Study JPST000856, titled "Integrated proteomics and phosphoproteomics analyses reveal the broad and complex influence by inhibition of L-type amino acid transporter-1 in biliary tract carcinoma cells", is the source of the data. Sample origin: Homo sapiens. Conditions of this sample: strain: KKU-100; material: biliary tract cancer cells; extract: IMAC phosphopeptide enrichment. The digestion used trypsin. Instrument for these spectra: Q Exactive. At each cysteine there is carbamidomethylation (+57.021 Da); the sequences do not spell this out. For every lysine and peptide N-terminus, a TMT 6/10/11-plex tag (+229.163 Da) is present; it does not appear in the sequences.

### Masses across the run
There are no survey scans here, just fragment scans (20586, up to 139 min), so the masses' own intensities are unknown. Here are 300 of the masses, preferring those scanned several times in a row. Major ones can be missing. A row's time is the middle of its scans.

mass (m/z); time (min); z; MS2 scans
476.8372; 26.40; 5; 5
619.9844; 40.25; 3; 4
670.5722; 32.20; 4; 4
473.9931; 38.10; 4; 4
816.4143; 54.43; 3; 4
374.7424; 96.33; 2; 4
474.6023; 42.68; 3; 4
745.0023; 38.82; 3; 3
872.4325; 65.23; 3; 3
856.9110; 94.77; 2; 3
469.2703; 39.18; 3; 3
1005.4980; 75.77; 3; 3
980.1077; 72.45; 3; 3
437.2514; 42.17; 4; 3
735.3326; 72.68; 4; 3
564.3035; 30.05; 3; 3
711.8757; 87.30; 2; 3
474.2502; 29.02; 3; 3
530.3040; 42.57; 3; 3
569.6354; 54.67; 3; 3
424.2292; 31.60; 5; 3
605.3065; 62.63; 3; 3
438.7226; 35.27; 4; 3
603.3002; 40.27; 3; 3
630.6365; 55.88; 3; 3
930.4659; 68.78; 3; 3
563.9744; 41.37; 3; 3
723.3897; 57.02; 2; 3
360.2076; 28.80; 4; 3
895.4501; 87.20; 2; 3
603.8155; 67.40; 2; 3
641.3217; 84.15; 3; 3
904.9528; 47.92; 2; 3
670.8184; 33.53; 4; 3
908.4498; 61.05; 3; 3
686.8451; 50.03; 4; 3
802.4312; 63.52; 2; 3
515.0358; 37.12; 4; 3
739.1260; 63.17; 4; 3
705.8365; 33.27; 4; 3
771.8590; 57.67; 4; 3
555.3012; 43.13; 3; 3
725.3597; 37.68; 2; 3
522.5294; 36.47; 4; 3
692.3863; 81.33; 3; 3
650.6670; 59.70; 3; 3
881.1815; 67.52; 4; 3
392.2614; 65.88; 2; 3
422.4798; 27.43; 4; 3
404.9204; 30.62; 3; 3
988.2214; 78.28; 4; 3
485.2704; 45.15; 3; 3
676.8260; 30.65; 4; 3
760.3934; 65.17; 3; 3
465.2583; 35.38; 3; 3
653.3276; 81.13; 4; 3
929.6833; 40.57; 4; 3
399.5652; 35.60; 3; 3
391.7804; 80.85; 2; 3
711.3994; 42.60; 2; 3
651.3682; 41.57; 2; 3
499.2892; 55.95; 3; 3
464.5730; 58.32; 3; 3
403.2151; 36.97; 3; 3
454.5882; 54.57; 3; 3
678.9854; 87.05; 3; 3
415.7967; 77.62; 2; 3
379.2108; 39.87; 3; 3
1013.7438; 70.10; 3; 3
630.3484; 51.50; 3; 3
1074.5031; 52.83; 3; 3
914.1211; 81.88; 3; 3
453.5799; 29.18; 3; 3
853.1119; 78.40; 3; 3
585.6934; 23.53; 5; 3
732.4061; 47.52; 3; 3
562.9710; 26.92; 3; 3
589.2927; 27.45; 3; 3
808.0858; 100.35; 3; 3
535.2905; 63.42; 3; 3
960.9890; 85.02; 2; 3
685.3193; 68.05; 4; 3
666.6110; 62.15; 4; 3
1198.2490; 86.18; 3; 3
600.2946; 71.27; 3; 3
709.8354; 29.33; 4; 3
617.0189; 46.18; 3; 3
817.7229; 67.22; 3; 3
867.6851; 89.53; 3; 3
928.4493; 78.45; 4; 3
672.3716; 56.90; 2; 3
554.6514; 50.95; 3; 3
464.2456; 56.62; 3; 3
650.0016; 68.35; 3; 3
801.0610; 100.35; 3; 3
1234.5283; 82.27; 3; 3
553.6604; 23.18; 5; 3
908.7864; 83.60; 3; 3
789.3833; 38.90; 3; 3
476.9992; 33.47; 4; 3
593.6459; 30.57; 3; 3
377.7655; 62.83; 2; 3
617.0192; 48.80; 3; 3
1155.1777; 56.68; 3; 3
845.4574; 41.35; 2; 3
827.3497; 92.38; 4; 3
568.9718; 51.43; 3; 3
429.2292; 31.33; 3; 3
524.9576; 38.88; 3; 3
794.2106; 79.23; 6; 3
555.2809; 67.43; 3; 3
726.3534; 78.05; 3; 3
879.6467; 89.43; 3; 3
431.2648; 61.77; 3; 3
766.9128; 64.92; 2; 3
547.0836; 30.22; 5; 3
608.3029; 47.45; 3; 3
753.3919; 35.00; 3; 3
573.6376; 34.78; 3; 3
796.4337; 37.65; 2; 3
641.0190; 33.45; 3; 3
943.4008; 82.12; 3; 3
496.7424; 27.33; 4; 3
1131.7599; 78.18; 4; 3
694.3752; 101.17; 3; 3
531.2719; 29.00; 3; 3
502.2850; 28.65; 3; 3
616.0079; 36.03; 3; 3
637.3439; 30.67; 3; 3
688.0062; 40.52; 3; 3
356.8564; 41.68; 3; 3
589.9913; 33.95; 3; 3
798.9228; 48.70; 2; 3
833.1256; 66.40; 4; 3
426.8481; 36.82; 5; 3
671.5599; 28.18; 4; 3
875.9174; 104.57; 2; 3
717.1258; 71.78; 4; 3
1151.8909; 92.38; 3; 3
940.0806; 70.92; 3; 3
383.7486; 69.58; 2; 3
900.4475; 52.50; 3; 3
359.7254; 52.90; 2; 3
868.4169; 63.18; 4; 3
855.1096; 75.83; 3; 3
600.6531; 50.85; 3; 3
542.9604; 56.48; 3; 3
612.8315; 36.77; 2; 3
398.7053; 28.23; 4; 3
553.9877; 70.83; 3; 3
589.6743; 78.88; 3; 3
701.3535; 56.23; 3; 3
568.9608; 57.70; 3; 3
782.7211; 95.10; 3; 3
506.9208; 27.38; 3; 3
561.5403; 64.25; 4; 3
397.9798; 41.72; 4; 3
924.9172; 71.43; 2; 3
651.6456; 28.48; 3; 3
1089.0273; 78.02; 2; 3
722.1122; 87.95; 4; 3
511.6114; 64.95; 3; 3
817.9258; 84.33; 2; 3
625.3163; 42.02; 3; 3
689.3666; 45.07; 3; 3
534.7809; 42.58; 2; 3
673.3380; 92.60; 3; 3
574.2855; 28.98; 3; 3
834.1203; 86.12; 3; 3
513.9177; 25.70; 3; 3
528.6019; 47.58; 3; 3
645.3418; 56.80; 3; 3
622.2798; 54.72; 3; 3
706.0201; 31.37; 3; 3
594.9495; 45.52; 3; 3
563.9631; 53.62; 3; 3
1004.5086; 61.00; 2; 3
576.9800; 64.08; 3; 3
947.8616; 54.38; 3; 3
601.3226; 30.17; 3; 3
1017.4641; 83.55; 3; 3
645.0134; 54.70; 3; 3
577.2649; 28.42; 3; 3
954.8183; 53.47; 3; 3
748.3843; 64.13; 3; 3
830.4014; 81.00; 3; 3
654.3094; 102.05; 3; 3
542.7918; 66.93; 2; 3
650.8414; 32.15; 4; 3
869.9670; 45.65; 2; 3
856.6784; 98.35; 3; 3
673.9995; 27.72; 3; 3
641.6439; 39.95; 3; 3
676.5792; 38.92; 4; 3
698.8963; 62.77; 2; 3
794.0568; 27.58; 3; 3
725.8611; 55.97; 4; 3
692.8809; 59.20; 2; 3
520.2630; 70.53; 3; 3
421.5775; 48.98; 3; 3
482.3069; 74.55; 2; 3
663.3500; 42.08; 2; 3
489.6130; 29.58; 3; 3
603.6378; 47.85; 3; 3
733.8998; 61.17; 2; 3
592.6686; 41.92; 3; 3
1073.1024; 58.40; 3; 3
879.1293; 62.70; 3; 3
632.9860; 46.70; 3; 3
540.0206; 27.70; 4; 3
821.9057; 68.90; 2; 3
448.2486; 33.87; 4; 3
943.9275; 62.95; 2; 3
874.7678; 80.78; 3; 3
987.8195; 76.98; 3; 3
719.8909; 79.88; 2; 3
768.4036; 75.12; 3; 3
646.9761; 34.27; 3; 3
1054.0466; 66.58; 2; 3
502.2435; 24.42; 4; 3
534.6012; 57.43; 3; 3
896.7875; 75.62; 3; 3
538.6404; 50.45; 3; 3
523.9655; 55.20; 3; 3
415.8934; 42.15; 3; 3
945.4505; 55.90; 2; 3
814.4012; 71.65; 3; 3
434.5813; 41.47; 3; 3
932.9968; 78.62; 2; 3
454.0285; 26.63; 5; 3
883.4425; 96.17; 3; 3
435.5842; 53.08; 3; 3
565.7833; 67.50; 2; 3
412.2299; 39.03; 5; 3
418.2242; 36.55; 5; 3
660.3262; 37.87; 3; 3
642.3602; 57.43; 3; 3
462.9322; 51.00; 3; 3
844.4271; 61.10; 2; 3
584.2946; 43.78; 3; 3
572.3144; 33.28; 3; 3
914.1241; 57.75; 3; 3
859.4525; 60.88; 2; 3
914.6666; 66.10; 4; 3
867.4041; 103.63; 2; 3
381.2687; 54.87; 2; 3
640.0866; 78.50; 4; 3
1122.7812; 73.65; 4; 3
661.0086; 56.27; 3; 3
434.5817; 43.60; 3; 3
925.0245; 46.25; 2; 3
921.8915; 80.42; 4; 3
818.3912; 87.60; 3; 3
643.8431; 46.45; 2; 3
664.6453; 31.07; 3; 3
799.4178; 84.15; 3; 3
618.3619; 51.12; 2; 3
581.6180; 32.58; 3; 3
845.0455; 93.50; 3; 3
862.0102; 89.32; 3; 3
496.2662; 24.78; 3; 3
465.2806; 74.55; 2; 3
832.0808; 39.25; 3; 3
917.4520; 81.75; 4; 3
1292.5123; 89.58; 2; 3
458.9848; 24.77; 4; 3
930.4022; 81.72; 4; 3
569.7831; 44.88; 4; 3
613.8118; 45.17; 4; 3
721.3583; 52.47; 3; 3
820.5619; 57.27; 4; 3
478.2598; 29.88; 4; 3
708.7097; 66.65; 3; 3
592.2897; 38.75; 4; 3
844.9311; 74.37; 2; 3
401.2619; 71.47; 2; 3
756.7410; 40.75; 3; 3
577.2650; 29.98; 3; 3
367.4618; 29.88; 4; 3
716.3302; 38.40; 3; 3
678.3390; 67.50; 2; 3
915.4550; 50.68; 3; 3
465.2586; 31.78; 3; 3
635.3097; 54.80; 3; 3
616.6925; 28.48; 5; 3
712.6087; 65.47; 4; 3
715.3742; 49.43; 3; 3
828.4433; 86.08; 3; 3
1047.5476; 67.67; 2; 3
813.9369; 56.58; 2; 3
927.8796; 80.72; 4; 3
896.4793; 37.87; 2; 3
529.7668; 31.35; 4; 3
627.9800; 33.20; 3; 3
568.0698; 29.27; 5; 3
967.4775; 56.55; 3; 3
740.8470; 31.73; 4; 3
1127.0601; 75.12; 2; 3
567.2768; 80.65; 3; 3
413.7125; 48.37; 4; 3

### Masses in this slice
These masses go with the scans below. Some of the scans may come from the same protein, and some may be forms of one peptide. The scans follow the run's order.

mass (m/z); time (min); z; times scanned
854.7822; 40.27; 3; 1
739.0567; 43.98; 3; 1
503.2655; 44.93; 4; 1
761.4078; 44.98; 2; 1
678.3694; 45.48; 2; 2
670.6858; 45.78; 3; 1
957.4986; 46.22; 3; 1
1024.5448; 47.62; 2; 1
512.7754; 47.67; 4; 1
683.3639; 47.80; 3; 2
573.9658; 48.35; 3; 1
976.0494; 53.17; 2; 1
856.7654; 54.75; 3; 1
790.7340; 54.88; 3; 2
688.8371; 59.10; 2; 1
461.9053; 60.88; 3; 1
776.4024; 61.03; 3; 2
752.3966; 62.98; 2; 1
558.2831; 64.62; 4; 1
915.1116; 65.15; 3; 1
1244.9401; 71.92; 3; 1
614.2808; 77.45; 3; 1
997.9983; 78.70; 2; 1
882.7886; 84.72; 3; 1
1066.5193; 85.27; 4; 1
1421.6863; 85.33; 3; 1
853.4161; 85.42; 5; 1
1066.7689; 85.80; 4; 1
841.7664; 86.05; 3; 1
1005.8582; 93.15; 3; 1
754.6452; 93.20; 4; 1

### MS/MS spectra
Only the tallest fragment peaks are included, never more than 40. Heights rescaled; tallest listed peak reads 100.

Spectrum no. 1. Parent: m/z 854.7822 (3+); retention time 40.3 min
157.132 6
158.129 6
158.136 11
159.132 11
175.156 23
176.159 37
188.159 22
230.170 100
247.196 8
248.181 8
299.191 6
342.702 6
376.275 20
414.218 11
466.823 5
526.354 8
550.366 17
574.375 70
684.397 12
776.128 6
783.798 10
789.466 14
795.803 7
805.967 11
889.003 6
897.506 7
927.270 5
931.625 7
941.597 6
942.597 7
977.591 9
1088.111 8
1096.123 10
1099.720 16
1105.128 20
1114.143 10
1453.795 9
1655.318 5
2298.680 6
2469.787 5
First choice: S[Phospho]DRRS[Phospho]VASSQPAKPTK
Chance of being right: 30%
Lower-ranked matches: S[Phospho]DRRSVAS[Phospho]SQPAKPTK, 25%; S[Phospho]DRRSVASS[Phospho]QPAKPTK, 25%
Too few site-determining ions to place the modification firmly.
Assignments (first sequence): 376.275 [y1], 574.375 [y3], 931.625 [y4], 1099.720 [y6], 550.366 [y6(2+)], 414.218 [b2-H3PO4], 526.354 [internal PAK], 230.170 [whole tag]

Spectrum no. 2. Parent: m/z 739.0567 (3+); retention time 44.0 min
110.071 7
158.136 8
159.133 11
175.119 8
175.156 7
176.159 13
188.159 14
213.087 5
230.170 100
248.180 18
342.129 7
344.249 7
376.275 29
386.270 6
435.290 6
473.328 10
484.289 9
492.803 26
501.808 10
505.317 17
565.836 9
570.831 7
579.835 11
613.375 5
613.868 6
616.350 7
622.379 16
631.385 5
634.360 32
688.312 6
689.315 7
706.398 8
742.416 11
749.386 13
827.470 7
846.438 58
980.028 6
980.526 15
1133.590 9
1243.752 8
First choice: RKGS[Phospho]DSSIPDEEK
Chance of being right: 98%
Assignments: 376.275 [y1], 505.317 [y2], 634.360 [y3], 749.386 [y4], 846.438 [y5], 1133.590 [y8], 386.270 [b1], 616.350 [y3-H2O], 435.290 [b4-H3PO4(2+)], 492.803 [b5-H3PO4(2+)], 579.835 [b7-H3PO4(2+)], 742.416 [b10-H3PO4(2+)], 706.398 [prec-H3PO4(3+)], 213.087 [internal PD], 342.129 [internal PDE], 230.170 [whole tag]

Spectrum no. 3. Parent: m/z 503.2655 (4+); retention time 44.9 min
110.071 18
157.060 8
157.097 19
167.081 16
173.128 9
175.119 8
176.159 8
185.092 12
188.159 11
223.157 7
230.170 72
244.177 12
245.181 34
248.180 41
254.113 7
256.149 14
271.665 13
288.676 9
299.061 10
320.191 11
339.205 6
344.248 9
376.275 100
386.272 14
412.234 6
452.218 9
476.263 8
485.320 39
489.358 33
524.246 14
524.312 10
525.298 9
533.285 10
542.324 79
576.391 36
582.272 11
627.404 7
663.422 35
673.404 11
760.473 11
First choice: RSS[Phospho]PPSAGNSPSSLK
Chance of being right: 85%
Lower-ranked matches: RS[Phospho]SPPSAGNSPSSLK, 15%
Too few site-determining ions to place the modification firmly.
Assignments (first sequence): 376.275 [y1], 489.358 [y2], 245.181 [y2(2+)], 576.391 [y3], 663.422 [y4], 760.473 [y5], 386.272 [b1], 582.272 [b9(2+)], 542.324 [b3-H3PO4], 271.665 [b3-H3PO4(2+)], 320.191 [b4-H3PO4(2+)], 412.234 [b6-H3PO4(2+)], 452.218 [b6-H2O(2+)], 476.263 [b8-H3PO4(2+)], 533.285 [b9-H3PO4(2+)], 157.097 [internal PS-CO], 167.081 [internal PS-H2O], 185.092 [internal PS], 524.246 [internal PPSAGN], 230.170 [whole tag]

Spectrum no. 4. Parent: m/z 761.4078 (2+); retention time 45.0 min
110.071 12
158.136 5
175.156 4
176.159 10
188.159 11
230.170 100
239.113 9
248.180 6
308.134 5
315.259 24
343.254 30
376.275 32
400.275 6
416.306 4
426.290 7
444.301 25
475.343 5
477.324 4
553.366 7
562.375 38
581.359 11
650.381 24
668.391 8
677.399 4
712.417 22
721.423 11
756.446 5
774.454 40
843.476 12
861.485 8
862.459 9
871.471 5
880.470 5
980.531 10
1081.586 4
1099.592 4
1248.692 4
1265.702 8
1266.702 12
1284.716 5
First choice: ITHS[Phospho]PDSVK
Chance of being right: 99%
Assignments: 376.275 [y1], 475.343 [y2], 562.375 [y3], 677.399 [y4], 774.454 [y5], 343.254 [b1], 444.301 [b2], 581.359 [b3], 756.446 [y5-H2O], 843.476 [y6-H3PO4], 980.531 [y7-H3PO4], 1081.586 [y8-H3PO4], 426.290 [b2-H2O], 650.381 [b4-H3PO4], 862.459 [b6-H3PO4], 315.259 [a1], 416.306 [a2], 553.366 [a3], 712.417 [prec-H3PO4(2+)], 239.113 [internal TH], 110.071 [imm. H], 230.170 [whole tag]

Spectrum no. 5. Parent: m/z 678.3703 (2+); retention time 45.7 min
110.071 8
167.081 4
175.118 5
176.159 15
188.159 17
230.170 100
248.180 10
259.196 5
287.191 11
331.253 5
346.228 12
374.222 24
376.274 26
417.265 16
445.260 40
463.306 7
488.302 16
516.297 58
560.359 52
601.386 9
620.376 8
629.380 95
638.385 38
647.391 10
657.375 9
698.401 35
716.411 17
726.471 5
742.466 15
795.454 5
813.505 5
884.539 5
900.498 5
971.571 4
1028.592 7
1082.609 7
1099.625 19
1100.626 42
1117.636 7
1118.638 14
First choice: NALT[Phospho]PSSK
Chance of being right: 30%
Lower-ranked matches: NATLPS[Phospho]SK, 5%; NALTPS[Phospho]SK, 5%
Assignments (first sequence): 376.274 [y1], 463.306 [y2], 647.391 [y4], 795.454 [b6-H3PO4], 629.380 [prec-H3PO4(2+)], 230.170 [whole tag]

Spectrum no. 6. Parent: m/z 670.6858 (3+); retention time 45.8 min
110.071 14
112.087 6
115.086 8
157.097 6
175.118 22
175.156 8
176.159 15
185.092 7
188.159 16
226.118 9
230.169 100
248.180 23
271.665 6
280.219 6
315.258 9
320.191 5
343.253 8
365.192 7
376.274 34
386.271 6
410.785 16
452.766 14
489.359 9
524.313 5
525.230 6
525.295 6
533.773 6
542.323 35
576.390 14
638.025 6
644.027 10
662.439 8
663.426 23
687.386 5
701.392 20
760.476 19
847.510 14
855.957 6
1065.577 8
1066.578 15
The same neutral mass as scan 3, in a different charge state. The peaks in common include scan 3's b1, y1, y2, y3, y4 and y5.
First choice: RSS[Phospho]PPSAGNSPSSLK
Chance of being right: 85%
Lower-ranked matches: RS[Phospho]SPPSAGNSPSSLK, 15%
Too few site-determining ions to place the modification firmly.
Assignments (first sequence): 376.274 [y1], 489.359 [y2], 576.390 [y3], 663.426 [y4], 760.476 [y5], 847.510 [y6], 386.271 [b1], 542.323 [b3-H3PO4], 271.665 [b3-H3PO4(2+)], 320.191 [b4-H3PO4(2+)], 638.025 [prec-H3PO4(3+)], 112.087 [imm. R-NH3], 230.169 [whole tag]

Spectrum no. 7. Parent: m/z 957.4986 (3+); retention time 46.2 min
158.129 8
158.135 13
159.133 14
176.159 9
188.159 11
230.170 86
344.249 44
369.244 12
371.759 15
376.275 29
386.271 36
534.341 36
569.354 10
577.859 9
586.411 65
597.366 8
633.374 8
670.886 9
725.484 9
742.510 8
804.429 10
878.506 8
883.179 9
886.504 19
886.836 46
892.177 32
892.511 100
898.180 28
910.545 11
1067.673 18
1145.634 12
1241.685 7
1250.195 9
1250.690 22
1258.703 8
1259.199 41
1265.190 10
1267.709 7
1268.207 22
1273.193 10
First choice: RPNKQEES[Phospho]ES[Phospho]PVERPLK
Chance of being right: 99%
Assignments: 376.275 [y1], 586.411 [y3], 742.510 [y4], 371.759 [y4(2+)], 1067.673 [y7], 534.341 [y7(2+)], 386.271 [b1], 597.366 [b3], 670.886 [b7(2+)], 725.484 [y4-NH3], 633.374 [y9-H3PO4(2+)], 230.170 [whole tag]

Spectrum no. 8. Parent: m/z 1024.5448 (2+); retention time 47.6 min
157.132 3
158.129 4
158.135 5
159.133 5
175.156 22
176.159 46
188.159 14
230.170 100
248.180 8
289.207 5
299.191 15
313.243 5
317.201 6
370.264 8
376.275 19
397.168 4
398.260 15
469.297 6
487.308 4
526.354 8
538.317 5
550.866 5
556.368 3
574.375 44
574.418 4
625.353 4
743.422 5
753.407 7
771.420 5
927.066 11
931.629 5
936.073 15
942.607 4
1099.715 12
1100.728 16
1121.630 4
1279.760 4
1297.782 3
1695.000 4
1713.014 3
First choice: S[Phospho]VAS[Phospho]SQPAKPTK
Chance of being right: 65%
Lower-ranked matches: S[Phospho]VASS[Phospho]QPAKPTK, 30%
Too few site-determining ions to place the modification firmly.
Assignments (first sequence): 376.275 [y1], 574.375 [y3], 931.629 [y4], 1099.715 [y6], 397.168 [b1], 556.368 [y3-H2O], 1297.782 [y8-NH3], 398.260 [b2-H3PO4], 469.297 [b3-H3PO4], 526.354 [internal PAK], 230.170 [whole tag], 1100.728 [y6 13C]

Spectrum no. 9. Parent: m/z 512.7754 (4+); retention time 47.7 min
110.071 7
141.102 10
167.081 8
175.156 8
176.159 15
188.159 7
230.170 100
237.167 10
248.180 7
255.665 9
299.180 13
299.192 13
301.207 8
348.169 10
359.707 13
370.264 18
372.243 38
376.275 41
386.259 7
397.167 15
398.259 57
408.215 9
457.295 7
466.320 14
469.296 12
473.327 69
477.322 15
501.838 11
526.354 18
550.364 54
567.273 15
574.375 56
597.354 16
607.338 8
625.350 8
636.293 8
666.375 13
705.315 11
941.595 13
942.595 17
First choice: S[Phospho]VAS[Phospho]SQPAKPTK
Chance of being right: 75%
Lower-ranked matches: S[Phospho]VASS[Phospho]QPAKPTK, 20%
Too few site-determining ions to place the modification firmly.
Assignments (first sequence): 376.275 [y1], 477.322 [y2], 574.375 [y3], 466.320 [y4(2+)], 501.838 [y5(2+)], 550.364 [y6(2+)], 397.167 [b1], 567.273 [b3], 398.259 [b2-H3PO4], 469.296 [b3-H3PO4], 636.293 [b4-H3PO4], 526.354 [internal PAK], 230.170 [whole tag]

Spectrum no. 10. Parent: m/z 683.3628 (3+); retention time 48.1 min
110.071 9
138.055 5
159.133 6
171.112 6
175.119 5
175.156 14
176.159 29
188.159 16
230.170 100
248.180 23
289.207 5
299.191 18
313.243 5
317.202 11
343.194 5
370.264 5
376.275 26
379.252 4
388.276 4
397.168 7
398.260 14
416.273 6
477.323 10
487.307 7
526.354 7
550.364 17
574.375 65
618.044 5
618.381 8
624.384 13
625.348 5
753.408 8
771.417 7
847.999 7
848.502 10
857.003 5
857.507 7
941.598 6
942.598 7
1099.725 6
First choice: SVAS[Phospho]S[Phospho]QPAKPTK
Chance of being right: 95%
Assignments: 376.275 [y1], 477.323 [y2], 574.375 [y3], 1099.725 [y6], 550.364 [y6(2+)], 317.202 [b1], 416.273 [b2], 487.307 [b3], 398.260 [b2-H2O], 289.207 [a1], 388.276 [a2], 526.354 [internal PAK], 230.170 [whole tag]

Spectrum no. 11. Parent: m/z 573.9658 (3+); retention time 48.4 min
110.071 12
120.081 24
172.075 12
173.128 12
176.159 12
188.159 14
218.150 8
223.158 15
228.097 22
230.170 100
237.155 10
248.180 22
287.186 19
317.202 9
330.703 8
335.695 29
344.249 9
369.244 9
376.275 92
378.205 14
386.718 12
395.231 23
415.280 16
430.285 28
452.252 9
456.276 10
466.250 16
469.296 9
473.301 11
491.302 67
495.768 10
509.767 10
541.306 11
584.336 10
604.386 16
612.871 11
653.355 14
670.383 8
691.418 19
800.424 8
First choice: RSQS[Phospho]FNSIDK
Chance of being right: 98%
Assignments: 376.275 [y1], 491.302 [y2], 604.386 [y3], 691.418 [y4], 473.301 [b2], 237.155 [b2(2+)], 456.276 [b2-NH3], 584.336 [b3-NH3], 670.383 [b4-H3PO4], 335.695 [b4-H3PO4(2+)], 466.250 [b6-H3PO4(2+)], 509.767 [b7-H3PO4(2+)], 541.306 [prec-H3PO4(3+)], 120.081 [imm. F], 230.170 [whole tag]

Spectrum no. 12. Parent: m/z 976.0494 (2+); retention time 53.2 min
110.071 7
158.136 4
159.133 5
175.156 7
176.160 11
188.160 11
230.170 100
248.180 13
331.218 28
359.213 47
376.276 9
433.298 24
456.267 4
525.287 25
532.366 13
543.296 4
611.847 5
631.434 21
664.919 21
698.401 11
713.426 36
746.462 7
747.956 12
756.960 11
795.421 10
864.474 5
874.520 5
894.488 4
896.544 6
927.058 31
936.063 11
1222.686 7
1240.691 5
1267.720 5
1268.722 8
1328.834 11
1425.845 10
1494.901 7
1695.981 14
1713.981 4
First choice: EPS[Phospho]PKQDVVGK
Chance of being right: 99%
Assignments: 376.276 [y1], 433.298 [y2], 532.366 [y3], 631.434 [y4], 746.462 [y5], 874.520 [y6], 1328.834 [y8], 664.919 [y8(2+)], 359.213 [b1], 456.267 [b2], 1494.901 [y10-H3PO4], 747.956 [y10-H3PO4(2+)], 525.287 [b3-H3PO4], 1222.686 [b7-H3PO4], 611.847 [b7-H3PO4(2+)], 331.218 [a1], 927.058 [prec-H3PO4(2+)], 698.401 [internal PKQD], 896.544 [internal PKQDVV], 230.170 [whole tag]

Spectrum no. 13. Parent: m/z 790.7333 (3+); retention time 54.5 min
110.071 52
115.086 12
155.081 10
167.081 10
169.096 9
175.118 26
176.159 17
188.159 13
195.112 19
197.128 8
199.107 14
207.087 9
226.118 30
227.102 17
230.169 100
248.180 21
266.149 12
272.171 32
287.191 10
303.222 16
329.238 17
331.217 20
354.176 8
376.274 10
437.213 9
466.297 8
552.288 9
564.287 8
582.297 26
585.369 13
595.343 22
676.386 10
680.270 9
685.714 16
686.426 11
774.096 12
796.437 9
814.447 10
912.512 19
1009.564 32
First choice: TPPSTTVGSHS[Phospho]PPETPVLTR
Chance of being right: 75%
Lower-ranked matches: TPPSTTVGS[Phospho]HSPPETPVLTR, 10%
Too few site-determining ions to place the modification firmly.
Assignments (first sequence): 175.118 [y1], 585.369 [y5], 912.512 [y8], 1009.564 [y9], 331.217 [b1], 814.447 [b6], 796.437 [b6-H2O], 303.222 [a1], 110.071 [imm. H], 230.169 [whole tag]

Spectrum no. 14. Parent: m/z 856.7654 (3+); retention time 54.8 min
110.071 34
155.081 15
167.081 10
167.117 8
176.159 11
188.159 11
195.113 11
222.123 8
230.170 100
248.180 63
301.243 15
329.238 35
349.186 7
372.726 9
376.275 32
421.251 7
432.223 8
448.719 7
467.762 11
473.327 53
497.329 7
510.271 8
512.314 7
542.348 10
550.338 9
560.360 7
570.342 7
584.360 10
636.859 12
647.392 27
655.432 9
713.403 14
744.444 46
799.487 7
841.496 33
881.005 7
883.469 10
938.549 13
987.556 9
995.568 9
First choice: VPASETS[Phospho]PGPPPM[Oxidation]GPPPPSSK
Chance of being right: 75%
Lower-ranked matches: VPASET[Phospho]SPGPPPM[Oxidation]GPPPPSSK, 25%
Too few site-determining ions to place the modification firmly.
Assignments (first sequence): 376.275 [y1], 550.338 [y3], 647.392 [y4], 744.444 [y5], 372.726 [y5(2+)], 841.496 [y6], 421.251 [y6(2+)], 938.549 [y7], 995.568 [y8], 329.238 [b1], 497.329 [b3], 584.360 [b4], 713.403 [b5], 883.469 [b7-H3PO4], 301.243 [a1], 349.186 [internal PGPP], 230.170 [whole tag]

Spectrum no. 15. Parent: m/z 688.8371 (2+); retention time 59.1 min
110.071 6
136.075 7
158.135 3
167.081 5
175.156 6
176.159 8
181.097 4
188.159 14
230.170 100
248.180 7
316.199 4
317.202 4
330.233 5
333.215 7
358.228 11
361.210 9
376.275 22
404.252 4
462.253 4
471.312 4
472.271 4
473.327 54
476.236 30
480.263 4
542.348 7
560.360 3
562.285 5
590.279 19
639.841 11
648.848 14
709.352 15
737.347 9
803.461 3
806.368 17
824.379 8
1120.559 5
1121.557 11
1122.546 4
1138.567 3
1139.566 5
First choice: MDNFS[Phospho]PK
Chance of being right: 99%
Assignments: 376.275 [y1], 473.327 [y2], 361.210 [b1], 476.236 [b2], 590.279 [b3], 737.347 [b4], 542.348 [y3-H3PO4], 803.461 [y5-H3PO4], 806.368 [b5-H3PO4], 333.215 [a1], 562.285 [a3], 709.352 [a4], 230.170 [whole tag]

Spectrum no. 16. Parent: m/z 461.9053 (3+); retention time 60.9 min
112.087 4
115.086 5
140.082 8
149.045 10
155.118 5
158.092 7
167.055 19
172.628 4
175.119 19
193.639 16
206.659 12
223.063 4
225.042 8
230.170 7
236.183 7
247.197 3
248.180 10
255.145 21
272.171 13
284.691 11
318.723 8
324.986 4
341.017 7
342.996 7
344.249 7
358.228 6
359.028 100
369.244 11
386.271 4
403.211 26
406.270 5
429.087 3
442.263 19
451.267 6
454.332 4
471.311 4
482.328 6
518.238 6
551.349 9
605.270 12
First choice: RIS[Phospho]LSDMPR
Chance of being right: 99%
Assignments: 175.119 [y1], 272.171 [y2], 403.211 [y3], 518.238 [y4], 605.270 [y5], 386.271 [b1], 193.639 [b1(2+)], 158.092 [y1-NH3], 255.145 [y2-NH3], 482.328 [b2-NH3], 284.691 [b3-H3PO4(2+)], 442.263 [b6-H3PO4(2+)], 112.087 [imm. R-NH3], 230.170 [whole tag]

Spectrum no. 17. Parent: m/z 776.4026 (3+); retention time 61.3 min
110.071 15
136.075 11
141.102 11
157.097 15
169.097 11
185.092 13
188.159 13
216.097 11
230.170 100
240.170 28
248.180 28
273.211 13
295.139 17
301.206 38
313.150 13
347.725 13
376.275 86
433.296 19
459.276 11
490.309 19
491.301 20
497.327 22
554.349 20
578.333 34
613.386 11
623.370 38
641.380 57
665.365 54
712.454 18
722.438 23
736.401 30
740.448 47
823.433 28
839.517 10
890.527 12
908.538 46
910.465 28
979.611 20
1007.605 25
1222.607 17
First choice: APVGSVVS[Phospho]VPSQSSASSDK
Chance of being right: 98%
Assignments: 376.275 [y1], 491.301 [y2], 578.333 [y3], 665.365 [y4], 736.401 [y5], 823.433 [y6], 910.465 [y7], 1222.607 [y10], 301.206 [b1], 497.327 [b3], 554.349 [b4], 641.380 [b5], 740.448 [b6], 839.517 [b7], 623.370 [b5-H2O], 722.438 [b6-H2O], 908.538 [b8-H3PO4], 1007.605 [b9-H3PO4], 273.211 [a1], 613.386 [a5], 712.454 [a6], 157.097 [internal VG], 185.092 [internal PS], 216.097 [internal SQ], 295.139 [internal PSQ-H2O], 313.150 [internal PSQ], 230.170 [whole tag]

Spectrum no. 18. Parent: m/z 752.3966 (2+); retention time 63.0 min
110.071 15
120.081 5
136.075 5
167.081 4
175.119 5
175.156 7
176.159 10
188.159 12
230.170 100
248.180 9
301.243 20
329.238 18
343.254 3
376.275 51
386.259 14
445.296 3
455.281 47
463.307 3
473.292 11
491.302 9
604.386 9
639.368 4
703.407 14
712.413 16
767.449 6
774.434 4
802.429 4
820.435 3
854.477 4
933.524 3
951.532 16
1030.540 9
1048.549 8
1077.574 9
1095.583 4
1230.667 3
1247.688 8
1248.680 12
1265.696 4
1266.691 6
First choice: VGS[Phospho]PSYLDK
Chance of being right: 99%
Assignments: 376.275 [y1], 491.302 [y2], 604.386 [y3], 767.449 [y4], 854.477 [y5], 951.532 [y6], 329.238 [b1], 386.259 [b2], 473.292 [y2-H2O], 933.524 [y6-H2O], 1077.574 [y8-H3PO4], 455.281 [b3-H3PO4], 639.368 [b5-H3PO4], 802.429 [b6-H3PO4], 1030.540 [b8-H3PO4], 301.243 [a1], 703.407 [prec-H3PO4(2+)], 136.075 [imm. Y], 230.170 [whole tag]

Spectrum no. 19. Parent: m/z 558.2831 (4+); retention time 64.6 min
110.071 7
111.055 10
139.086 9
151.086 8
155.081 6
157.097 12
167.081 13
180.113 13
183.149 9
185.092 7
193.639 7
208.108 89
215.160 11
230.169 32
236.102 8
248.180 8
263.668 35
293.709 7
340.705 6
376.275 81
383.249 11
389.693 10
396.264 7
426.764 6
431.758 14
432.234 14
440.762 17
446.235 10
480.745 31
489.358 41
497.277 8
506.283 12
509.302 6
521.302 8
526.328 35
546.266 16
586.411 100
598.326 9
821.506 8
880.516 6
First choice: RAS[Phospho]PGLSMPSSS[Phospho]PPIK
Chance of being right: 75%
Lower-ranked matches: RAS[Phospho]PGLSMPSS[Phospho]SPPIK, 15%
Too few site-determining ions to place the modification firmly.
Assignments (first sequence): 376.275 [y1], 489.358 [y2], 586.411 [y3], 293.709 [y3(2+)], 193.639 [b1(2+)], 389.693 [b5(2+)], 446.235 [b6(2+)], 526.328 [b3-H3PO4], 263.668 [b3-H3PO4(2+)], 340.705 [b5-H3PO4(2+)], 880.516 [b7-H3PO4], 440.762 [b7-H3PO4(2+)], 480.745 [b7-H2O(2+)], 506.283 [b8-H3PO4(2+)], 546.266 [b8-H2O(2+)], 598.326 [b10-H3PO4(2+)], 155.081 [internal PG], 157.097 [internal PS-CO], 167.081 [internal PS-H2O], 185.092 [internal PS], 230.169 [whole tag]

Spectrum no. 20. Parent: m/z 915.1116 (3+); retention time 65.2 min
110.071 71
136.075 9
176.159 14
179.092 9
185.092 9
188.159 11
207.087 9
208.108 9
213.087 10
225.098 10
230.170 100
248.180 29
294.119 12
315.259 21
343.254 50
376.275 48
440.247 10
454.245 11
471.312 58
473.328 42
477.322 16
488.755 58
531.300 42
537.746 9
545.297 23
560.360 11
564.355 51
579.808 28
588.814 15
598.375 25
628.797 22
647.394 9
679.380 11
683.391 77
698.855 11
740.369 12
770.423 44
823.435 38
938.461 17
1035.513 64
First choice: IQPDSHS[Phospho]LSYGTLPDGSDSTK
Chance of being right: 98%
Assignments: 376.275 [y1], 477.322 [y2], 564.355 [y3], 679.380 [y4], 823.435 [y6], 938.461 [y7], 1035.513 [y8], 343.254 [b1], 471.312 [b2], 683.391 [b4], 770.423 [b5], 454.245 [b6(2+)], 537.746 [b7(2+)], 488.755 [b7-H3PO4(2+)], 545.297 [b8-H3PO4(2+)], 588.814 [b9-H3PO4(2+)], 628.797 [b9-H2O(2+)], 698.855 [b11-H3PO4(2+)], 315.259 [a1], 185.092 [internal PD-CO], 207.087 [internal SH-H2O], 213.087 [internal PD], 225.098 [internal SH], 110.071 [imm. H], 136.075 [imm. Y], 230.170 [whole tag]

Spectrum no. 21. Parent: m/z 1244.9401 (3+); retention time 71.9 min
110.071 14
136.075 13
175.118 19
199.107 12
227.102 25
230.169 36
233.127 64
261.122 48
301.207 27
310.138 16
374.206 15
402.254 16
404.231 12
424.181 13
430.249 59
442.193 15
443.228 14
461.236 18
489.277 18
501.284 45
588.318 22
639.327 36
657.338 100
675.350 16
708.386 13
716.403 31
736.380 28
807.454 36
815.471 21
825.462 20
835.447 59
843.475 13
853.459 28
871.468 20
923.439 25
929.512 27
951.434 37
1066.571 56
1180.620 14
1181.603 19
First choice: AEASS[Phospho]PVPYLSPETNPASSTSAVNHNVNLTNVR
Chance of being right: 70%
Assignments: 175.118 [y1], 489.277 [y4], 716.403 [y6], 815.471 [y7], 929.512 [y8], 1066.571 [y9], 1180.620 [y10], 301.207 [b1], 430.249 [b2], 501.284 [b3], 588.318 [b4], 951.434 [b7], 657.338 [b5-H3PO4], 853.459 [b7-H3PO4], 402.254 [a2], 923.439 [a7], 199.107 [internal PE-CO], 227.102 [internal PE], 233.127 [internal PY-CO], 261.122 [internal PY], 374.206 [internal PYL], 442.193 [internal PETN], 461.236 [internal PYLS], 110.071 [imm. H], 136.075 [imm. Y], 230.169 [whole tag]

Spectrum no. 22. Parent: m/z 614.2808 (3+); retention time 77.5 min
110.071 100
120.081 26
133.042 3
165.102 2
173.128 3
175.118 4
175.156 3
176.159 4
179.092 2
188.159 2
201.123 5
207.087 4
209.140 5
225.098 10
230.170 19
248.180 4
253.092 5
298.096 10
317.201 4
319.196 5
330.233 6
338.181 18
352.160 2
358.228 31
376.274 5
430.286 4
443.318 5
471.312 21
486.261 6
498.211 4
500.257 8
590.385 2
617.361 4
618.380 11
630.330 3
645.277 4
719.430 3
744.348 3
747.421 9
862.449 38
First choice: QIFEDHVFCHS[Phospho]L
Chance of being right: 99%
Assignments: 358.228 [b1], 471.312 [b2], 618.380 [b3], 747.421 [b4], 862.449 [b5], 500.257 [b6(2+)], 201.123 [y2-H3PO4], 338.181 [y3-H3PO4], 498.211 [y4-H3PO4], 645.277 [y5-H3PO4], 744.348 [y6-H3PO4], 330.233 [a1], 443.318 [a2], 590.385 [a3], 719.430 [a4], 225.098 [internal DH-CO], 253.092 [internal DH], 298.096 [internal CH], 352.160 [internal DHV], 110.071 [imm. H], 120.081 [imm. F], 133.042 [imm. C(cam)], 230.170 [whole tag]

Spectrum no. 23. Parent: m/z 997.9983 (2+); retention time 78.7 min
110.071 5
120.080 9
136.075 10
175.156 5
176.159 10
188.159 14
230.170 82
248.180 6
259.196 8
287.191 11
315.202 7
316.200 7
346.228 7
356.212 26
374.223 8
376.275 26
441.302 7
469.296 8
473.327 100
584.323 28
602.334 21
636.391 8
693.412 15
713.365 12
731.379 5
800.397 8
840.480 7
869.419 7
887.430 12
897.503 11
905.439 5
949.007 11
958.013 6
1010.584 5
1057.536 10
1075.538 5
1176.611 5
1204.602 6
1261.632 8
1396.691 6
First choice: GSLDES[Phospho]SLGFGYPK
Chance of being right: 60%
Lower-ranked matches: GSLDESS[Phospho]LGFGYPK, 35%
Too few site-determining ions to place the modification firmly.
Assignments (first sequence): 376.275 [y1], 473.327 [y2], 636.391 [y3], 693.412 [y4], 840.480 [y5], 897.503 [y6], 1010.584 [y7], 287.191 [b1], 374.223 [b2], 602.334 [b4], 731.379 [b5], 356.212 [b2-H2O], 469.296 [b3-H2O], 584.323 [b4-H2O], 713.365 [b5-H2O], 800.397 [b6-H3PO4], 887.430 [b7-H3PO4], 1057.536 [b9-H3PO4], 1204.602 [b10-H3PO4], 1261.632 [b11-H3PO4], 259.196 [a1], 346.228 [a2], 949.007 [prec-H3PO4(2+)], 120.080 [imm. F], 136.075 [imm. Y], 230.170 [whole tag]

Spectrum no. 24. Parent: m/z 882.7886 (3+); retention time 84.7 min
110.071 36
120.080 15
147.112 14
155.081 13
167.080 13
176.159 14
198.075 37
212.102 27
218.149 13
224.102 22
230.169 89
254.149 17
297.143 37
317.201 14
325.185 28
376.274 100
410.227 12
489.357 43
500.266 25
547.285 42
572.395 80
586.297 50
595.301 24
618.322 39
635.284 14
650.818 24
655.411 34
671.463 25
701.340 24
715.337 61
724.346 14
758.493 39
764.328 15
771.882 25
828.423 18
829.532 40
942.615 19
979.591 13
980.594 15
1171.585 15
First choice: SNS[Phospho]GRELTDEEILASVM[Oxidation]IK
Chance of being right: 75%
Lower-ranked matches: SNSGRELT[Phospho]DEEILASVM[Oxidation]IK, 20%
Too few site-determining ions to place the modification firmly.
Assignments (first sequence): 376.274 [y1], 489.357 [y2], 317.201 [b1], 635.284 [b9(2+)], 764.328 [b11(2+)], 572.395 [y3-CH4SO], 671.463 [y4-CH4SO], 758.493 [y5-CH4SO], 829.532 [y6-CH4SO], 942.615 [y7-CH4SO], 500.266 [b3-H3PO4], 1171.585 [b9-H3PO4], 586.297 [b9-H3PO4(2+)], 650.818 [b10-H3PO4(2+)], 715.337 [b11-H3PO4(2+)], 771.882 [b12-H3PO4(2+)], 828.423 [b13-H3PO4(2+)], 230.169 [whole tag]

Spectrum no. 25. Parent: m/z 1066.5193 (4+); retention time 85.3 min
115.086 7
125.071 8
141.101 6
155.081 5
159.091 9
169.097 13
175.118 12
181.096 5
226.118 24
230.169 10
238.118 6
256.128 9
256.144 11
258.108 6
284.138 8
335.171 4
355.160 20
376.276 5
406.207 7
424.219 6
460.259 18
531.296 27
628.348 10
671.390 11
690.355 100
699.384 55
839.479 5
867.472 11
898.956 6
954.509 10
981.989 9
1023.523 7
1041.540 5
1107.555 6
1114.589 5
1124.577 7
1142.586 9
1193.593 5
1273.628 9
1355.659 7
First choice: TEAPAPASSTPQEPWPGPTAPS[Phospho]PTSRPPWAVDPAFAER
Chance of being right: 85%
Assignments: 175.118 [y1], 690.355 [y6], 1355.659 [y12], 898.956 [y16(2+)], 460.259 [b2], 531.296 [b3], 628.348 [b4], 699.384 [b5], 867.472 [b7], 954.509 [b8], 1041.540 [b9], 1142.586 [b10], 981.989 [y18-H3PO4(2+)], 1193.593 [y23-H3PO4(2+)], 1023.523 [b9-H2O], 1124.577 [b10-H2O], 671.390 [a5], 839.479 [a7], 1114.589 [a10], 141.101 [internal AP-CO], 155.081 [internal PG], 169.097 [internal AP], 226.118 [internal PQ], 238.118 [internal PAS-H2O], 256.128 [internal PAS], 256.144 [internal PW-CO], 258.108 [internal QE], 284.138 [internal PW], 355.160 [internal PQE], 424.219 [internal PAPAS], 159.091 [imm. W], 230.169 [whole tag]

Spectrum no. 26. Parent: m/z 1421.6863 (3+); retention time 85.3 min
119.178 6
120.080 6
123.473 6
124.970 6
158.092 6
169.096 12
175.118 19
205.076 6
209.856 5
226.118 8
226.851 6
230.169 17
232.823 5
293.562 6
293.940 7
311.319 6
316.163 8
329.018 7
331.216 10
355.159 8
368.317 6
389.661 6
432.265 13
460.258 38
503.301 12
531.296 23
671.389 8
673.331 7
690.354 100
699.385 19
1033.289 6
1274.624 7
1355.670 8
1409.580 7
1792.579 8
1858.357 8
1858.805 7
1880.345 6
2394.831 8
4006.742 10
First choice: TEAPAPASST[Phospho]PQEPWPGPTAPSPTSRPPWAVDPAFAER
Chance of being right: 15%
Lower-ranked matches: TEAPAPASSTPQEPWPGPTAPS[Phospho]PTSRPPWAVDPAFAER, 10%; TEAPAPAS[Phospho]STPQEPWPGPTAPSPTSRPPWAVDPAFAER, 10%; TEAPAPASS[Phospho]TPQEPWPGPTAPSPTSRPPWAVDPAFAER, 5%
Too few site-determining ions to place the modification firmly.
Assignments (first sequence): 175.118 [y1], 690.354 [y6], 1355.670 [y12], 331.216 [b1], 460.258 [b2], 531.296 [b3], 699.385 [b5], 158.092 [y1-NH3], 673.331 [y6-NH3], 1858.357 [y35-NH3(2+)], 432.265 [a2], 503.301 [a3], 671.389 [a5], 169.096 [internal AP], 226.118 [internal PQ], 316.163 [internal PAF], 355.159 [internal PQE], 120.080 [imm. F], 230.169 [whole tag]

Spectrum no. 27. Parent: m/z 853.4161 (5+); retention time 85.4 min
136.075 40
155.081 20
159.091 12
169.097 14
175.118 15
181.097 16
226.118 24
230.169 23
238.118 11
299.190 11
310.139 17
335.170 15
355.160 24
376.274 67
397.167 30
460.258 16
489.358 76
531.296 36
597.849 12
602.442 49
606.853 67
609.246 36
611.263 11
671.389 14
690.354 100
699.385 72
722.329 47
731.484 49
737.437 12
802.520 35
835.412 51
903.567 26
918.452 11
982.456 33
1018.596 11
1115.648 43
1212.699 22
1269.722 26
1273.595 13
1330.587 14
First choice: TEAPAPASSTPQEPWPGPTAPS[Phospho]PTSRPPWAVDPAFAER
Chance of being right: 15%
Lower-ranked matches: TEAPAPASST[Phospho]PQEPWPGPTAPSPTSRPPWAVDPAFAER, 15%; TEAPAPAS[Phospho]STPQEPWPGPTAPSPTSRPPWAVDPAFAER, 10%; TEAPAPASS[Phospho]TPQEPWPGPTAPSPTSRPPWAVDPAFAER, 5%
Too few site-determining ions to place the modification firmly.
Assignments (first sequence): 175.118 [y1], 690.354 [y6], 982.456 [y17(2+)], 460.258 [b2], 531.296 [b3], 699.385 [b5], 671.389 [a5], 355.160 [internal PQE], 159.091 [imm. W], 230.169 [whole tag]

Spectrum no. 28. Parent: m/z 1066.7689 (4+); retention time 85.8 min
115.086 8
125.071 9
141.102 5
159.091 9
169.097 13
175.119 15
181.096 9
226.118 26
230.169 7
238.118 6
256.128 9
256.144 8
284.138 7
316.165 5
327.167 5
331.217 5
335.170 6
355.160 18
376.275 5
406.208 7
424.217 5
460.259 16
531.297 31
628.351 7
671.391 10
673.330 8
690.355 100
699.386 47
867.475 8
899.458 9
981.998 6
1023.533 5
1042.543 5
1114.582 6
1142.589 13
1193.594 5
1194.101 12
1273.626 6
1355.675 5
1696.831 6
First choice: TEAPAPASSTPQEPWPGPTAPS[Phospho]PTSRPPWAVDPAFAER picked at isotope +1
Chance of being right: 55%
Lower-ranked matches: TEAPAPASSTPQEPWPGPTAPSPTS[Phospho]RPPWAVDPAFAER picked at isotope +1, 20%; TEAPAPASSTPQEPWPGPTAPSPT[Phospho]SRPPWAVDPAFAER picked at isotope +1, 10%
Too few site-determining ions to place the modification firmly.
Assignments (first sequence): 175.119 [y1], 690.355 [y6], 1355.675 [y12], 331.217 [b1], 460.259 [b2], 531.297 [b3], 628.351 [b4], 699.386 [b5], 867.475 [b7], 1142.589 [b10], 673.330 [y6-NH3], 981.998 [y18-H3PO4(2+)], 1193.594 [y23-H3PO4(2+)], 1023.533 [b9-H2O], 671.391 [a5], 141.102 [internal AP-CO], 169.097 [internal AP], 226.118 [internal PQ], 238.118 [internal PAS-H2O], 256.128 [internal PAS], 256.144 [internal PW-CO], 284.138 [internal PW], 316.165 [internal PAF], 327.167 [internal TPQ], 355.160 [internal PQE], 424.217 [internal PAPAS], 159.091 [imm. W], 230.169 [whole tag], 1194.101 [y23-H3PO4(2+) 13C]

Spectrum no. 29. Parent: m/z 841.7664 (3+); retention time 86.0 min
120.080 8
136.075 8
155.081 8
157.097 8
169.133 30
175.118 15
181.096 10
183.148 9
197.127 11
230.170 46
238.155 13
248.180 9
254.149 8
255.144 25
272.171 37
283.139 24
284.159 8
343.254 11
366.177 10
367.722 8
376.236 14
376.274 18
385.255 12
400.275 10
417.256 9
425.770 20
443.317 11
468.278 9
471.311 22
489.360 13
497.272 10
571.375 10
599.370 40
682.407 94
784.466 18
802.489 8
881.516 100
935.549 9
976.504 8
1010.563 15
First choice: LGAQT[Phospho]PVGVS[Phospho]TLEPGQTLLPR
Chance of being right: 60%
Lower-ranked matches: LGAQT[Phospho]PVGVST[Phospho]LEPGQTLLPR, 40%
Too few site-determining ions to place the modification firmly.
Assignments (first sequence): 175.118 [y1], 272.171 [y2], 385.255 [y3], 784.466 [y7], 881.516 [y8], 1010.563 [y9], 343.254 [b1], 400.275 [b2], 471.311 [b3], 599.370 [b4], 976.504 [b7], 255.144 [y2-NH3], 497.272 [y9-NH3(2+)], 682.407 [b5-H3PO4], 935.549 [b8-H3PO4], 443.317 [a3], 571.375 [a4], 155.081 [internal PG], 157.097 [internal VG], 169.133 [internal PV-CO], 197.127 [internal PV], 254.149 [internal PVG], 283.139 [internal PGQ], 230.170 [whole tag]

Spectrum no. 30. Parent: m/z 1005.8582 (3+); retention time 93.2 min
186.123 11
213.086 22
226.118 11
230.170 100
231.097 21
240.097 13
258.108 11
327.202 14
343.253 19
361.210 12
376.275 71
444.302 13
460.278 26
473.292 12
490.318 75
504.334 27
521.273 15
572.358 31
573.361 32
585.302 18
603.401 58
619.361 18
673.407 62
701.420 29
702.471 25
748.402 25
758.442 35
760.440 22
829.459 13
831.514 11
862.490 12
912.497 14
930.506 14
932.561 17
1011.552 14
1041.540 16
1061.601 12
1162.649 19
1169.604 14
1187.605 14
First choice: LTQTSS[Phospho]TEQLNVLETETEVLNK
Chance of being right: 55%
Lower-ranked matches: LTQTSST[Phospho]EQLNVLETETEVLNK, 40%
Too few site-determining ions to place the modification firmly.
Assignments (first sequence): 376.275 [y1], 490.318 [y2], 603.401 [y3], 702.471 [y4], 831.514 [y5], 932.561 [y6], 1061.601 [y7], 1162.649 [y8], 343.253 [b1], 444.302 [b2], 572.358 [b3], 673.407 [b4], 760.440 [b5], 473.292 [y2-NH3], 829.459 [b6-H3PO4], 930.506 [b7-H3PO4], 1187.605 [b9-H3PO4], 213.086 [internal TE-H2O], 231.097 [internal TE], 240.097 [internal EQ-H2O], 258.108 [internal EQ], 327.202 [internal LNV], 230.170 [whole tag]

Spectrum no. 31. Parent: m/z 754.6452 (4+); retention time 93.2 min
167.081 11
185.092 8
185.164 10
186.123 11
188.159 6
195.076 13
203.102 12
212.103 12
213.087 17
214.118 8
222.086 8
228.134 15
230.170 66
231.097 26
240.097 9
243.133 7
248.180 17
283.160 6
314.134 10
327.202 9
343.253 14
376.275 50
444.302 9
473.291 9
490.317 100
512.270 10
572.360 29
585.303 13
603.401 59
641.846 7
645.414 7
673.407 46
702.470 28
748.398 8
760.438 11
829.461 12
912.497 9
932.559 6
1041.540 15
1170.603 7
First choice: LTQTSS[Phospho]TEQLNVLETETEVLNK
Chance of being right: 55%
Lower-ranked matches: LTQTSST[Phospho]EQLNVLETETEVLNK, 30%; LTQTSSTEQLNVLET[Phospho]ETEVLNK, 10%
Too few site-determining ions to place the modification firmly.
Assignments (first sequence): 376.275 [y1], 490.317 [y2], 603.401 [y3], 702.470 [y4], 932.559 [y6], 343.253 [b1], 444.302 [b2], 572.360 [b3], 673.407 [b4], 760.438 [b5], 473.291 [y2-NH3], 829.461 [b6-H3PO4], 645.414 [a4], 186.123 [internal NV-CO], 203.102 [internal TE-CO], 213.087 [internal TE-H2O], 214.118 [internal NV], 228.134 [internal LN], 231.097 [internal TE], 243.133 [internal LE], 327.202 [internal LNV], 230.170 [whole tag]

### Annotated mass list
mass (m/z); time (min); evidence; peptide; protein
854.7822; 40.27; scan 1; S[Phospho]DRRS[Phospho]VASSQPAKPTK (only a guess); TJP1, if the peptide is right
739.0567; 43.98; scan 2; RKGS[Phospho]DSSIPDEEK; JMJD1C
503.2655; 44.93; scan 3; RSS[Phospho]PPSAGNSPSSLK (site uncertain); KLF3
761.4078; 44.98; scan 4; ITHS[Phospho]PDSVK; JMJD1C
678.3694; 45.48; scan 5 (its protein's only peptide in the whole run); NALT[Phospho]PSSK (only a guess); EEA1, if the peptide is right (rests on one peptide)
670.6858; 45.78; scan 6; RSS[Phospho]PPSAGNSPSSLK (site uncertain); KLF3
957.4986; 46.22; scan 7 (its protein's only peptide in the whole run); RPNKQEES[Phospho]ES[Phospho]PVERPLK; SRPK1 (rests on one peptide)
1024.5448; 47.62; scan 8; S[Phospho]VAS[Phospho]SQPAKPTK (site uncertain); TJP1
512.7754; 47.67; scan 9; S[Phospho]VAS[Phospho]SQPAKPTK (site uncertain); TJP1
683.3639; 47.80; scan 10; SVAS[Phospho]S[Phospho]QPAKPTK; TJP1
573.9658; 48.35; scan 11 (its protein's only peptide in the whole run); RSQS[Phospho]FNSIDK; NAV3 (rests on one peptide)
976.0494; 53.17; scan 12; EPS[Phospho]PKQDVVGK; ZMYND8
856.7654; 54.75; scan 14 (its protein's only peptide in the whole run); VPASETS[Phospho]PGPPPM[Oxidation]GPPPPSSK (site uncertain); SRA1 (rests on one peptide)
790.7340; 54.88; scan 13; TPPSTTVGSHS[Phospho]PPETPVLTR (site uncertain); ZMYND8
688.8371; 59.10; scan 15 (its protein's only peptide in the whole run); MDNFS[Phospho]PK; TOPORS (rests on one peptide)
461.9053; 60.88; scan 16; RIS[Phospho]LSDMPR; ZMYND8
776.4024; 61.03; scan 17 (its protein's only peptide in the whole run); APVGSVVS[Phospho]VPSQSSASSDK; AGFG1 (rests on one peptide)
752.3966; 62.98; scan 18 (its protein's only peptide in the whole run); VGS[Phospho]PSYLDK; MAPK4 (rests on one peptide)
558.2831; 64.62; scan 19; RAS[Phospho]PGLSMPSSS[Phospho]PPIK (site uncertain); KLF3
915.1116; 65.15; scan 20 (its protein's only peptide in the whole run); IQPDSHS[Phospho]LSYGTLPDGSDSTK; NIPAL2 (rests on one peptide)
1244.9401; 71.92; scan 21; AEASS[Phospho]PVPYLSPETNPASSTSAVNHNVNLTNVR (uncertain); TJP1, if the peptide is right
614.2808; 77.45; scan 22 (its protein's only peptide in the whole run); QIFEDHVFCHS[Phospho]L; CALCOCO2 (rests on one peptide)
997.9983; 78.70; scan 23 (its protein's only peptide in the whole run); GSLDES[Phospho]SLGFGYPK (site uncertain); TRAF4 (rests on one peptide)
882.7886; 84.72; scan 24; SNS[Phospho]GRELTDEEILASVM[Oxidation]IK (site uncertain); WDR44
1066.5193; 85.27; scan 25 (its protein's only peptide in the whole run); TEAPAPASSTPQEPWPGPTAPS[Phospho]PTSRPPWAVDPAFAER; PDLIM7 (rests on one peptide)
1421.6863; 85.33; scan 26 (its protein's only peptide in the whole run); TEAPAPASST[Phospho]PQEPWPGPTAPSPTSRPPWAVDPAFAER (only a guess); PDLIM7, if the peptide is right (rests on one peptide)
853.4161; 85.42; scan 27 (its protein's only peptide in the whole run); TEAPAPASSTPQEPWPGPTAPS[Phospho]PTSRPPWAVDPAFAER (only a guess); PDLIM7, if the peptide is right (rests on one peptide)
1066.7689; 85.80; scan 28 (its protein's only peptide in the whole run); TEAPAPASSTPQEPWPGPTAPS[Phospho]PTSRPPWAVDPAFAER picked at isotope +1 (site uncertain); PDLIM7 (rests on one peptide)
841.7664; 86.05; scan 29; LGAQT[Phospho]PVGVS[Phospho]TLEPGQTLLPR (site uncertain); FARP2
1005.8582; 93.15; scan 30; LTQTSS[Phospho]TEQLNVLETETEVLNK (site uncertain); WDR44
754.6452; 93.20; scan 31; LTQTSS[Phospho]TEQLNVLETETEVLNK (site uncertain); WDR44

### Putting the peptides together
- Scans 2 and 4: 2 peptides of Probable JmjC domain-containing histone demethylation protein 2C (JMJD1C, Q15652). These scans cover residues 314-326 and 649-657 of its 2540 residues.
- Scans 3, 6 and 19: 2 peptides of Krueppel-like factor 3 (KLF3, P57682). These scans cover residues 69-83 and 90-105 of its 345 residues.
- Scans 12, 13 and 16: 3 peptides of MYND-type zinc finger-containing chromatin reader ZMYND8 (ZMYND8, Q9ULU4). These scans cover residues 423-431 and 735-765 of its 1186 residues.
- Scans 24, 30 and 31: 2 peptides of WD repeat-containing protein 44 (WDR44, Q5JSH3). These scans cover residues 157-178 and 342-360 of its 913 residues.